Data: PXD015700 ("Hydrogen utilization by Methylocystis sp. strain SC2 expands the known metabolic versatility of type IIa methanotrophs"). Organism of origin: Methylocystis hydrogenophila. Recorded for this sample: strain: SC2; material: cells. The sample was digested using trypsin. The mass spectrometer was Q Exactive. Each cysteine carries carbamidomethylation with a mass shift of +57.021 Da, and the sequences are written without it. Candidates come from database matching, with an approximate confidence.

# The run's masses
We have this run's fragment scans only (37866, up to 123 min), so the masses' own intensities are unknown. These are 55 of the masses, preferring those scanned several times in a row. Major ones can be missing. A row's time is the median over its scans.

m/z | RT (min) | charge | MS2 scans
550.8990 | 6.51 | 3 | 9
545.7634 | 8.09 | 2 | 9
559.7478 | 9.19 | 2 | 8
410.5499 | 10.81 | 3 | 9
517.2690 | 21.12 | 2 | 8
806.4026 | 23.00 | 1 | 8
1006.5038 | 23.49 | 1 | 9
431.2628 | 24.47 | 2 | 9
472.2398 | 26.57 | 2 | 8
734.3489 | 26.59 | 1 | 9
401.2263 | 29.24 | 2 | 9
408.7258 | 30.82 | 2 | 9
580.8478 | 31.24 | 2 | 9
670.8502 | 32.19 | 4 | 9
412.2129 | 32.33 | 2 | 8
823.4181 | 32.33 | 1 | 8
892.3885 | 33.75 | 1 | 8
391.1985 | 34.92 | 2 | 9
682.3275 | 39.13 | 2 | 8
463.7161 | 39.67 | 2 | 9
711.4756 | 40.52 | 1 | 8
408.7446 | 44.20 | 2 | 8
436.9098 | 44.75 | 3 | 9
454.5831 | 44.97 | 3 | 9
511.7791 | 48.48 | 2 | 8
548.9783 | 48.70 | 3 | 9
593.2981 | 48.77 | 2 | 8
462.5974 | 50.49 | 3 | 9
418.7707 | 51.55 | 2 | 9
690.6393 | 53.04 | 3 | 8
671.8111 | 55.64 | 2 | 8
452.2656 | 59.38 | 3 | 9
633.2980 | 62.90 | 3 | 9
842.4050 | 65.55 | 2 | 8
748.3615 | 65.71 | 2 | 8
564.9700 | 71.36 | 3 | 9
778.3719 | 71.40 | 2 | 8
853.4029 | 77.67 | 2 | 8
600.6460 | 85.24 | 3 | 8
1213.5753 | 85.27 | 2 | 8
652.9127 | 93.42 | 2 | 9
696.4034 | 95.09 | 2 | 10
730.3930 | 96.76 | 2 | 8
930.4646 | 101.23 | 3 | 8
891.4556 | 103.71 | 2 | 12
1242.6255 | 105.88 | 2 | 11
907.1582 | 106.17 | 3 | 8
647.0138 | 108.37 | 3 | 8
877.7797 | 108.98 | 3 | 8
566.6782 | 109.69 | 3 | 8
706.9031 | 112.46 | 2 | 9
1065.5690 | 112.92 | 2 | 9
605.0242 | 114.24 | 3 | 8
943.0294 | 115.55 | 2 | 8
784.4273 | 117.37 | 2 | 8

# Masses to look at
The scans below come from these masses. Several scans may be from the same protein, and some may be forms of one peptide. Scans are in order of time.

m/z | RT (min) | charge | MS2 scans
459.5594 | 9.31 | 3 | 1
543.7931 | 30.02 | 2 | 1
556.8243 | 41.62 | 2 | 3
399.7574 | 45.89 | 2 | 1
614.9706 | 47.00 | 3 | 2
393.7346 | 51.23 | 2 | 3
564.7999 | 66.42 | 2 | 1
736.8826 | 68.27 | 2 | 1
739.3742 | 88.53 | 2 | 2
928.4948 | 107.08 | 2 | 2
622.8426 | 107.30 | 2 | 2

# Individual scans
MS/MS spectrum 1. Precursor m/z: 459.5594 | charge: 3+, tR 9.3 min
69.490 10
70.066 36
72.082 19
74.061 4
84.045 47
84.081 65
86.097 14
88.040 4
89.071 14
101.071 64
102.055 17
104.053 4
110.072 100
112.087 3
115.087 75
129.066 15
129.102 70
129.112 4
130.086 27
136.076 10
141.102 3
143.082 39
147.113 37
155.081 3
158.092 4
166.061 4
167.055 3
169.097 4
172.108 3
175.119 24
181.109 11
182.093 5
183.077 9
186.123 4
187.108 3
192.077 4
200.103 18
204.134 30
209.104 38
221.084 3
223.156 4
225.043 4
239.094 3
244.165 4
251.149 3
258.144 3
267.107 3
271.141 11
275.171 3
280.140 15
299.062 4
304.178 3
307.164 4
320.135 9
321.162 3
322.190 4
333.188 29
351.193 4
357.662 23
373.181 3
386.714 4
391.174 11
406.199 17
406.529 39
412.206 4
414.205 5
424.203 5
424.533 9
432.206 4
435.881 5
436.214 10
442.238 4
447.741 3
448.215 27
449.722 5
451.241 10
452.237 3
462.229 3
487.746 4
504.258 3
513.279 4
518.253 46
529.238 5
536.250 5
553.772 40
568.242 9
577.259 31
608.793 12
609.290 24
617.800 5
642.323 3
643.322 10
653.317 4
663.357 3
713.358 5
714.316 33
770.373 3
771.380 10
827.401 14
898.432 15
Leading candidate: AAQAHALHEDASR
Certainty: near certain, 99%
Not ruled out: n/a
Ions assigned: immonium E-H2O at 84.045 | immonium L/I at 86.097 | immonium D at 88.040 | immonium Q at 101.071 | immonium E at 102.055 | immonium H at 110.072 | immonium R-NH3 at 112.087 | a2 at 115.087 | immonium R at 129.112 | b2 at 143.082 | y1-NH3 at 158.092 | internal AQ-CO at 172.108 | y1 at 175.119 | internal AH-CO at 181.109 | internal AQ at 200.103 | internal AH at 209.104 | internal LH-CO at 223.156 | internal LH at 251.149 | internal HE at 267.107 | b3 at 271.141 | internal AHA at 280.140 | internal HAL at 322.190 | y3 at 333.188 | y6^2+ at 357.662 | y11^3+ at 412.206 | y7^2+ at 414.205 | y12^3+ at 435.881 | y4 at 448.215 | y8^2+ at 449.722 | y9^2+ at 518.253 | y10^2+ at 553.772 | y5 at 577.259 | y11-H2O^2+ at 608.793 | y11-NH3^2+ at 609.290 | y11^2+ at 617.800 | y12^2+ at 653.317 | b7 at 663.357 | y6 at 714.316 | y7 at 827.401 | y8 at 898.432

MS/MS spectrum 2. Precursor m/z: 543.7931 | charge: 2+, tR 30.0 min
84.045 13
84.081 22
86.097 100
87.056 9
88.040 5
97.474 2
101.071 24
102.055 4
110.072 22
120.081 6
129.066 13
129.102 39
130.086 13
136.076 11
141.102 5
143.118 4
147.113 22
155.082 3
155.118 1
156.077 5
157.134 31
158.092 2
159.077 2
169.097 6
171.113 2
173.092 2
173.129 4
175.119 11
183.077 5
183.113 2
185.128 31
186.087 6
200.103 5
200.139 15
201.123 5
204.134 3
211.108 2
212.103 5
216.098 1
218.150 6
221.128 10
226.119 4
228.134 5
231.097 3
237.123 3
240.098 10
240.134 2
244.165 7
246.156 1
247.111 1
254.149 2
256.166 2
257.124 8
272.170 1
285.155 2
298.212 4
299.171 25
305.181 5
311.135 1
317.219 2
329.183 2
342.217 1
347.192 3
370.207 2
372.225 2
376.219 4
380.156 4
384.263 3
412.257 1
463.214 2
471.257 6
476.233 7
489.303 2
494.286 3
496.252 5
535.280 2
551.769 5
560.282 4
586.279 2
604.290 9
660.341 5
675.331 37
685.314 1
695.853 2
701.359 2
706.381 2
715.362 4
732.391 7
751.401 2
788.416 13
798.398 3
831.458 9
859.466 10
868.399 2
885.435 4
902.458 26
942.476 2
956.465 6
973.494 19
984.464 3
Leading candidate: IANLAQEEAK
Certainty: near certain, 99%
Not ruled out: n/a
Ions assigned: immonium E-H2O at 84.045 | immonium K-NH3 at 84.081 | immonium L/I at 86.097 | immonium N at 87.056 | immonium Q at 101.071 | immonium E at 102.055 | y1-H2O at 129.102 | y1-NH3 at 130.086 | y1 at 147.113 | a2 at 157.134 | internal AN-CO at 158.092 | b2 at 185.128 | internal AN at 186.087 | internal AQ at 200.103 | y2-H2O at 200.139 | y2-NH3 at 201.123 | y2 at 218.150 | internal NL at 228.134 | b3 at 299.171 | y3-H2O at 329.183 | y3 at 347.192 | internal ANLA at 370.207 | a4 at 384.263 | b4 at 412.257 | y4 at 476.233 | prec-NH3^2+ at 535.280 | y5-H2O at 586.279 | y5 at 604.290 | y6 at 675.331 | y7 at 788.416 | y8-NH3 at 885.435 | y8 at 902.458 | y9-NH3 at 956.465 | y9 at 973.494

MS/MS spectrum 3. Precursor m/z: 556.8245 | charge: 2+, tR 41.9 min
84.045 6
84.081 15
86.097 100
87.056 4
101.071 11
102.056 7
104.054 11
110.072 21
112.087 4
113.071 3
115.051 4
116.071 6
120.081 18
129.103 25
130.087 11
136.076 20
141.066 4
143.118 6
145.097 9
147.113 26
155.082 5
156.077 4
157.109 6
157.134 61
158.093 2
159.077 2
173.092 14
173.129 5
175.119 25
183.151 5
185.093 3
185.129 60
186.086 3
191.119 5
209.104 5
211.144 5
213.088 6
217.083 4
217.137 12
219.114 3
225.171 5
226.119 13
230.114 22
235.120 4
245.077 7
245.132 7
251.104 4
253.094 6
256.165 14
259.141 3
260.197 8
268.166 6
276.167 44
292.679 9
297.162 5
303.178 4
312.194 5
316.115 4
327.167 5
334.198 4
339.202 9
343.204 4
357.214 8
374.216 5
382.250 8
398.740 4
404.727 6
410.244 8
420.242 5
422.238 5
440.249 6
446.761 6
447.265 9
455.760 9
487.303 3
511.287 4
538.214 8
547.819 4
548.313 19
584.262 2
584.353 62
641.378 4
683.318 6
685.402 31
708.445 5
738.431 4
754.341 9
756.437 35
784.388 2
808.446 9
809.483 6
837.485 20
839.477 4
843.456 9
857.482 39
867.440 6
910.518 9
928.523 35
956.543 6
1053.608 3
Leading candidate: ALATATPIAGAR
Certainty: near certain, 99%
Not ruled out: n/a
Ions assigned: immonium L/I at 86.097 | immonium R-NH3 at 112.087 | internal AT-CO at 145.097 | internal AT-H2O at 155.082 | y1-H2O at 157.109 | a2 at 157.134 | y1-NH3 at 158.093 | internal AT at 173.092 | y1 at 175.119 | internal PI-CO at 183.151 | b2 at 185.129 | internal PI at 211.144 | b3 at 256.165 | y6^2+ at 292.679 | y3 at 303.178 | internal TPI at 312.194 | y7-H2O^2+ at 334.198 | b4-H2O at 339.202 | y7^2+ at 343.204 | b4 at 357.214 | y4 at 374.216 | b5-H2O at 410.244 | y9-H2O^2+ at 420.242 | y10-H2O^2+ at 455.760 | y5 at 487.303 | b6-H2O at 511.287 | prec-H2O^2+ at 547.819 | prec-NH3^2+ at 548.313 | y6 at 584.353 | y7 at 685.402 | y8-H2O at 738.431 | y8 at 756.437 | y9-H2O at 839.477 | y9 at 857.482 | y10-H2O at 910.518 | y10 at 928.523
Probably mixed in: RLPEVIETR [z=2] - y2 at 276.167 | b6 at 708.445 | b7 at 837.485 | y7 at 843.456 | y8 at 956.543

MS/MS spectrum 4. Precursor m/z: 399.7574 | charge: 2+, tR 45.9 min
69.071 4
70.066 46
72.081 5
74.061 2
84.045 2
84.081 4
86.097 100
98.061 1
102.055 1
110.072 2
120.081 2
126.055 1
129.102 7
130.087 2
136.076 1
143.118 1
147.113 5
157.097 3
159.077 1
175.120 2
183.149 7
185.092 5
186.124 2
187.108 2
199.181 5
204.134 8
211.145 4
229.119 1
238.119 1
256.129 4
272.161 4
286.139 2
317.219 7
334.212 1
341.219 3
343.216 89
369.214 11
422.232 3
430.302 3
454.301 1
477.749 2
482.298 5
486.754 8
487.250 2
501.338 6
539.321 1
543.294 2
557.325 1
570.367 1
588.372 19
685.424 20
Leading candidate: IPSALIGK
Certainty: near certain, 99%
Not ruled out: n/a
Ions assigned: immonium P at 70.066 | immonium K-NH3 at 84.081 | immonium L/I at 86.097 | y1-H2O at 129.102 | y1-NH3 at 130.087 | y1 at 147.113 | internal PS-CO at 157.097 | internal SA at 159.077 | a2 at 183.149 | internal PS at 185.092 | y2-H2O at 186.124 | y2-NH3 at 187.108 | y2 at 204.134 | b2 at 211.145 | internal PSA-H2O at 238.119 | internal PSA at 256.129 | internal SAL at 272.161 | y3 at 317.219 | y7-H2O^2+ at 334.212 | a4 at 341.219 | y7^2+ at 343.216 | b4 at 369.214 | y4 at 430.302 | a5 at 454.301 | b5 at 482.298 | y5 at 501.338 | internal PSALIG at 539.321 | y6-H2O at 570.367 | y6 at 588.372 | y7 at 685.424

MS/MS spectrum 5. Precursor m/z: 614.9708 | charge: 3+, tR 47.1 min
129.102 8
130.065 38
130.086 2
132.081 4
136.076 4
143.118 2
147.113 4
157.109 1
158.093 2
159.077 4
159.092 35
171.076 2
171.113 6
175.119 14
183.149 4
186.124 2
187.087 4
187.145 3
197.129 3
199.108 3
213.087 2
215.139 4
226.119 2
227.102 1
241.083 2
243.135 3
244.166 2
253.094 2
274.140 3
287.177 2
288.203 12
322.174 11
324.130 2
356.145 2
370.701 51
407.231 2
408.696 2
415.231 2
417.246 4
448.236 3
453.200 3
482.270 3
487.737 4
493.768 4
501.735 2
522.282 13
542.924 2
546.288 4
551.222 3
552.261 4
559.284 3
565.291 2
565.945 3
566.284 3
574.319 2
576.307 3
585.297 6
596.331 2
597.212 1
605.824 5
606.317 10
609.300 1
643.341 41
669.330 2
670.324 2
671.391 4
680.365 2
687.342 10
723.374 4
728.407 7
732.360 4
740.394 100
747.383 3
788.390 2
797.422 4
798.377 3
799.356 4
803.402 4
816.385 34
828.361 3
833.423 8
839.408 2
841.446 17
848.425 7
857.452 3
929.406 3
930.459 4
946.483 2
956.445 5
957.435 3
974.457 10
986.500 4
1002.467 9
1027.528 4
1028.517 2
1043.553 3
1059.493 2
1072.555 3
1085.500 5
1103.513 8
Leading candidate: none found

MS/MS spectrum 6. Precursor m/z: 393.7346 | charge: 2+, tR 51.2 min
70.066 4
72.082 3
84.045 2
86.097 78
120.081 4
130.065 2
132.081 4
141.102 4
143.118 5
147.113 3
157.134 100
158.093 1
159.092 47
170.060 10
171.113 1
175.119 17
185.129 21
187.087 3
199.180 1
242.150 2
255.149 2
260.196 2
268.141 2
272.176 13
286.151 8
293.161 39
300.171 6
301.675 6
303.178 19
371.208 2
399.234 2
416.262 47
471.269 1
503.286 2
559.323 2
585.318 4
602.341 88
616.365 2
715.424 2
Leading candidate: LAWLGAR
Certainty: toss-up, 55%
Not ruled out: other (toss-up, 45%)
Ions assigned: immonium L/I at 86.097 | internal LG-CO at 143.118 | a2 at 157.134 | y1-NH3 at 158.093 | immonium W at 159.092 | internal LG at 171.113 | y1 at 175.119 | b2 at 185.129 | internal LGA at 242.150 | internal WL-CO at 272.176 | y3-NH3 at 286.151 | y5-NH3^2+ at 293.161 | internal WL at 300.171 | y5^2+ at 301.675 | y3 at 303.178 | b3 at 371.208 | y4-NH3 at 399.234 | y4 at 416.262 | y5-NH3 at 585.318 | y5 at 602.341

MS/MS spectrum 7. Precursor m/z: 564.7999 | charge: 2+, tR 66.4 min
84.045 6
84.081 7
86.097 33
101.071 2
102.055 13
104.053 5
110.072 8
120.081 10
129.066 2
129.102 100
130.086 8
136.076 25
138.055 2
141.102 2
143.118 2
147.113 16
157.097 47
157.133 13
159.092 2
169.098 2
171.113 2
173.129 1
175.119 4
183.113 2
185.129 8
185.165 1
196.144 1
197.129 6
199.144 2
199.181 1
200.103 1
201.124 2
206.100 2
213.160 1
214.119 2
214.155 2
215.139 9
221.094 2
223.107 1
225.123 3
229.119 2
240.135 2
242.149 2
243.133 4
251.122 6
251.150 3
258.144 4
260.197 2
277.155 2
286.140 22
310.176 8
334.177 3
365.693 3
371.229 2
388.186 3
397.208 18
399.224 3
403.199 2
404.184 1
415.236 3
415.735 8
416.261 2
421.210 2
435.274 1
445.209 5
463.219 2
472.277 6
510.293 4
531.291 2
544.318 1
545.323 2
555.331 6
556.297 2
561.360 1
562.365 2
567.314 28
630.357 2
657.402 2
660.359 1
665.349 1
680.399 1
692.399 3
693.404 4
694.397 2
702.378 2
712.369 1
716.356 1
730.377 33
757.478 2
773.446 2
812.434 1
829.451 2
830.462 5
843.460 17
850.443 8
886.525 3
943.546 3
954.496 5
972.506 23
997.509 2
Leading candidate: GVELYGLSYK
Certainty: likely, 65%
Not ruled out: GVEIYGLSYK (long shot, 35%)
Mass alone cannot separate the I and L versions.
Ions assigned (first sequence): immonium E-H2O at 84.045 | immonium K-NH3 at 84.081 | immonium L/I at 86.097 | immonium E at 102.055 | a2 at 129.102 | y1-NH3 at 130.086 | immonium Y at 136.076 | internal GL-CO at 143.118 | y1 at 147.113 | b2 at 157.097 | internal GL at 171.113 | internal LS-CO at 173.129 | internal LS-H2O at 183.113 | internal LS at 201.124 | internal EL-CO at 215.139 | internal YG at 221.094 | internal EL-H2O at 225.123 | internal VE at 229.119 | internal EL at 243.133 | a3 at 258.144 | internal LY at 277.155 | b3 at 286.140 | y2 at 310.176 | internal LYG at 334.177 | y6^2+ at 365.693 | a4 at 371.229 | y3 at 397.208 | b4 at 399.224 | internal YGLS at 421.210 | internal ELYG at 463.219 | y4 at 510.293 | y5 at 567.314 | y6-H2O at 712.369 | y6 at 730.377 | y7 at 843.460 | y8-H2O at 954.496 | y8 at 972.506

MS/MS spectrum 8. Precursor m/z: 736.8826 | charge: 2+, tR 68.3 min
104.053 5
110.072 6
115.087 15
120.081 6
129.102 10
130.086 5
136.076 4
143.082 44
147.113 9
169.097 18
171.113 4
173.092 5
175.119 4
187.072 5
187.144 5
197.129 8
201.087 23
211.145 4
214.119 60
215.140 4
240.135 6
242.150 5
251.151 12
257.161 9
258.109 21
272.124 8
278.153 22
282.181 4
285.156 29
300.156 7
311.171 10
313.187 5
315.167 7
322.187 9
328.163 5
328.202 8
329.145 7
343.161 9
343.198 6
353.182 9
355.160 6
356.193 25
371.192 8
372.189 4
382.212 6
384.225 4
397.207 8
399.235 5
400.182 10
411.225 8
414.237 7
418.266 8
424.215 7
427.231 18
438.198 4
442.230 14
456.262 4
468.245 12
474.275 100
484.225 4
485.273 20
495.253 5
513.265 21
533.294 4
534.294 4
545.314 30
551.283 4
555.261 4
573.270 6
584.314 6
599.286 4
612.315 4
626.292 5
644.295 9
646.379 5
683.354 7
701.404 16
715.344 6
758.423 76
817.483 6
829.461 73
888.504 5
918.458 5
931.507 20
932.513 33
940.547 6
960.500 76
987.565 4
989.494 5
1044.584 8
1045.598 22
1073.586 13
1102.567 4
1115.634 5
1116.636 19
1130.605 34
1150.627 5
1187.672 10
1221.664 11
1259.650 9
Leading candidate: AAAEGLMAGGVAPVMK
Certainty: near certain, 99%
Not ruled out: n/a
Ions assigned: immonium M at 104.053 | a2 at 115.087 | y1-H2O at 129.102 | y1-NH3 at 130.086 | b2 at 143.082 | y1 at 147.113 | internal AP at 169.097 | internal GL at 171.113 | internal AE-CO at 173.092 | internal EG at 187.072 | internal PV at 197.129 | internal AE at 201.087 | b3 at 214.119 | internal AEG at 258.109 | internal AAE at 272.124 | y2 at 278.153 | internal EGL at 300.156 | a4 at 315.167 | internal AAEG at 329.145 | b4 at 343.161 | internal AEGL at 371.192 | a5 at 372.189 | b5 at 400.182 | y4-H2O at 456.262 | y4 at 474.275 | a6 at 485.273 | b6-H2O at 495.253 | b6 at 513.265 | y5 at 545.314 | b7-H2O at 626.292 | y7 at 701.404 | b8 at 715.344 | y8 at 758.423 | y9 at 829.461 | y10 at 960.500 | y11 at 1073.586 | y12 at 1130.605 | y13 at 1259.650
Probably mixed in: AAAAAAIDAVIDGITK [z=2] - b4 at 285.156 | b5 at 356.193 | y4 at 418.266 | b6 at 427.231 | y5 at 533.294 | y6 at 646.379 | y9 at 931.507 | y11 at 1115.634

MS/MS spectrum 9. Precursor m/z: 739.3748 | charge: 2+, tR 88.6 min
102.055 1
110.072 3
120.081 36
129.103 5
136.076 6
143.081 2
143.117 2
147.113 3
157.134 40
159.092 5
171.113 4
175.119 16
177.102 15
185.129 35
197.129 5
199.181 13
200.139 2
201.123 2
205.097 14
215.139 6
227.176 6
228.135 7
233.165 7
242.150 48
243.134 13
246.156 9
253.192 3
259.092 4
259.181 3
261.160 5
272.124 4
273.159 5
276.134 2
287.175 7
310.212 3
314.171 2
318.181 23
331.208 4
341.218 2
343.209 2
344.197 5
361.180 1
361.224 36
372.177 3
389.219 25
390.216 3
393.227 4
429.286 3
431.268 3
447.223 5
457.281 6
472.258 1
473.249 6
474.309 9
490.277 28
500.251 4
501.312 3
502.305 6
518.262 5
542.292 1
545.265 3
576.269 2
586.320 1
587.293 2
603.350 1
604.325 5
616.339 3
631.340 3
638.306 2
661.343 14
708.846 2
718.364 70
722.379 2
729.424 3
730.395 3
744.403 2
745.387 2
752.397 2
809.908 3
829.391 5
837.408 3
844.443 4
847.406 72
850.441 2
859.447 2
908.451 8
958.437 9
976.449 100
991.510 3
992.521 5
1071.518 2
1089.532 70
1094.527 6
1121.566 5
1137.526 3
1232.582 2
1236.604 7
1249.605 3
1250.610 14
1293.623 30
Leading candidate: ALGFLEEGGNPFAR
Certainty: near certain, 99%
Not ruled out: n/a
Ions assigned: immonium E at 102.055 | immonium F at 120.081 | internal LG-CO at 143.117 | a2 at 157.134 | internal LG at 171.113 | y1 at 175.119 | internal GF-CO at 177.102 | b2 at 185.129 | internal GF at 205.097 | internal LE-CO at 215.139 | internal FL-CO at 233.165 | b3 at 242.150 | internal LE at 243.134 | y2 at 246.156 | internal EE at 259.092 | internal FL at 261.160 | internal LGF at 318.181 | a4 at 361.224 | internal LEE at 372.177 | b4 at 389.219 | y3 at 393.227 | internal LGFL at 431.268 | internal GFLE at 447.223 | y4-NH3 at 473.249 | a5 at 474.309 | y4 at 490.277 | b5 at 502.305 | y10^2+ at 545.265 | y5-NH3 at 587.293 | a6 at 603.350 | y5 at 604.325 | b6 at 631.340 | y12-H2O^2+ at 638.306 | y6 at 661.343 | y7 at 718.364 | y8-H2O at 829.391 | y8 at 847.406 | y9-H2O at 958.437 | y9 at 976.449 | y10-H2O at 1071.518 | y10 at 1089.532 | y11 at 1236.604 | y12 at 1293.623

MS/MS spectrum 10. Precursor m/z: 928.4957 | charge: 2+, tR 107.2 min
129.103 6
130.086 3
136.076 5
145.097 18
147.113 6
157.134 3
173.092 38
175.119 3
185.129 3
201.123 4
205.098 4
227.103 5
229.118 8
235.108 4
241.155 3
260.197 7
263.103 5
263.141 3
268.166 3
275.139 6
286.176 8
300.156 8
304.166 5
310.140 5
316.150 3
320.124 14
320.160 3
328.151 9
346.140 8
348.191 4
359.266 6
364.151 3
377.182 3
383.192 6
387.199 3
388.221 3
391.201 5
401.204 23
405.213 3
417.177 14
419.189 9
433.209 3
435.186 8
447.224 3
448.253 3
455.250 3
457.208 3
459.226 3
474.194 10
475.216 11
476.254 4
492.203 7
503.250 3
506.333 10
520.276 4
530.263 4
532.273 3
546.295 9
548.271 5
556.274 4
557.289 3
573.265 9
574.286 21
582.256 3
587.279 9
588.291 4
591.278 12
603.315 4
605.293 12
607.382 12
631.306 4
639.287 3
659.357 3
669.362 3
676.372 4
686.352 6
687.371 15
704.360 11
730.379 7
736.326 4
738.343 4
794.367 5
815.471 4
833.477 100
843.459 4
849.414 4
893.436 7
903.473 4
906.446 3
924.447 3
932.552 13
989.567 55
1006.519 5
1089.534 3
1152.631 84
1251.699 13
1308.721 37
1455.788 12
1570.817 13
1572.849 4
Leading candidate: TAIDFGVYGVPETFVIK
Certainty: near certain, 99%
Not ruled out: n/a
Ions assigned: y1-H2O at 129.103 | y1-NH3 at 130.086 | immonium Y at 136.076 | a2 at 145.097 | y1 at 147.113 | internal AI-CO at 157.134 | b2 at 173.092 | internal AI at 185.129 | internal ID-CO at 201.123 | internal FG at 205.098 | internal PE at 227.103 | internal ID at 229.118 | internal DF-CO at 235.108 | y2 at 260.197 | internal DF at 263.103 | internal VY at 263.141 | b3-H2O at 268.166 | b3 at 286.176 | internal AID at 300.156 | internal FGV at 304.166 | internal PET-H2O at 310.140 | internal DFG at 320.124 | internal GVY at 320.160 | internal PET at 328.151 | internal TFV at 348.191 | y3 at 359.266 | internal GVYG at 377.182 | b4-H2O at 383.192 | b4 at 401.204 | internal IDFG at 433.209 | internal AIDF at 447.224 | internal PETF at 475.216 | y4 at 506.333 | a5 at 520.276 | b5-H2O at 530.263 | b5 at 548.271 | internal PETFV at 574.286 | b6-H2O at 587.279 | b6 at 605.293 | y5 at 607.382 | b7-H2O at 686.352 | internal PETFVI at 687.371 | b7 at 704.360 | y7-H2O at 815.471 | y7 at 833.477 | b8-H2O at 849.414 | b9 at 924.447 | y8 at 932.552 | y9 at 989.567 | y10 at 1152.631 | y11 at 1251.699 | y12 at 1308.721 | y13 at 1455.788 | y14 at 1570.817

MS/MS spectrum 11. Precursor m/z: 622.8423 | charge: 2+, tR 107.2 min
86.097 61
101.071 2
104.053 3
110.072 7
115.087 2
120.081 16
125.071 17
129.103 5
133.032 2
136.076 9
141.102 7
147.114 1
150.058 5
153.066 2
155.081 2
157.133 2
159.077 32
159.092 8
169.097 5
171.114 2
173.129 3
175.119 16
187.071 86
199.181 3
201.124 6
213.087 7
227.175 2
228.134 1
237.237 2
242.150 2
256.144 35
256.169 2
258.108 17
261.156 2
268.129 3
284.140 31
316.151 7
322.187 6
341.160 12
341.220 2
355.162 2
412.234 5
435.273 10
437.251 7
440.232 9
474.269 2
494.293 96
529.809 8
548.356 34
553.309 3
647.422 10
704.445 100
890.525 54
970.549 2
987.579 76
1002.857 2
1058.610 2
Leading candidate: DAAPWGVILFR
Certainty: near certain, 99%
Not ruled out: n/a
Ions assigned: immonium L/I at 86.097 | immonium F at 120.081 | internal AP-CO at 141.102 | a2 at 159.077 | immonium W at 159.092 | internal AP at 169.097 | y1 at 175.119 | b2 at 187.071 | internal IL-CO at 199.181 | internal IL at 227.175 | internal PW-CO at 256.144 | b3 at 258.108 | internal PW at 284.140 | y2 at 322.187 | internal PWG at 341.160 | b4 at 355.162 | y3 at 435.273 | y7-NH3^2+ at 437.251 | internal PWGV at 440.232 | y8^2+ at 494.293 | y9^2+ at 529.809 | y4 at 548.356 | internal PWGVI at 553.309 | y5 at 647.422 | y6 at 704.445 | y7 at 890.525 | y8-NH3 at 970.549 | y8 at 987.579 | y9 at 1058.610

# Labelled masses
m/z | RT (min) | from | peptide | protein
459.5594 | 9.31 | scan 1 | AAQAHALHEDASR | Chromosome segregation protein SMC (A0A3G8M2Q4)
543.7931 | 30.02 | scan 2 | IANLAQEEAK | Chromosome segregation protein SMC (A0A3G8M2Q4)
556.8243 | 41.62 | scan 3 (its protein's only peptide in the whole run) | ALATATPIAGAR | NUDIX domain-containing protein (A0A3G8M9R8) (rests on one peptide)
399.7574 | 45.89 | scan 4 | IPSALIGK | DsbE family thiol:disulfide interchange protein (A0ABX6EJ93)
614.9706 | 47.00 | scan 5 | unassigned | -
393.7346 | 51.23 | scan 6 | LAWLGAR (uncertain) | nagZ, if the peptide is right
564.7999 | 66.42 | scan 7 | GVELYGLSYK (I or L uncertain) | DsbE family thiol:disulfide interchange protein (A0ABX6EJ93)
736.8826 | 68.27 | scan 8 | AAAEGLMAGGVAPVMK | nagZ
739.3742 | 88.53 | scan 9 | ALGFLEEGGNPFAR | DsbE family thiol:disulfide interchange protein (A0ABX6EJ93)
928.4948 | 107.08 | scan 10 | TAIDFGVYGVPETFVIK | DsbE family thiol:disulfide interchange protein (A0ABX6EJ93)
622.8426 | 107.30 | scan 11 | DAAPWGVILFR | nagZ

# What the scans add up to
- Scans 1 and 2: 2 peptides of Chromosome segregation protein SMC (EHO51_05285, A0A3G8M2Q4, Methylocystis rosea). These scans cover residues 387-396 and 669-681 of its 1257 residues.
- Scans 4, 7, 9 and 10: 4 peptides of DsbE family thiol:disulfide interchange protein (F7D13_08555, A0ABX6EJ93, Methylocystis rosea). These scans cover residues 38-45, 107-116, 122-135 and 144-160 of its 198 residues.
- Scans 8 and 11: 2 peptides of beta-N-acetylhexosaminidase (nagZ, A0ABX6EFN6, Methylocystis rosea). These scans cover residues 23-33 and 152-167 of its 335 residues. Scan 6 may belong here too.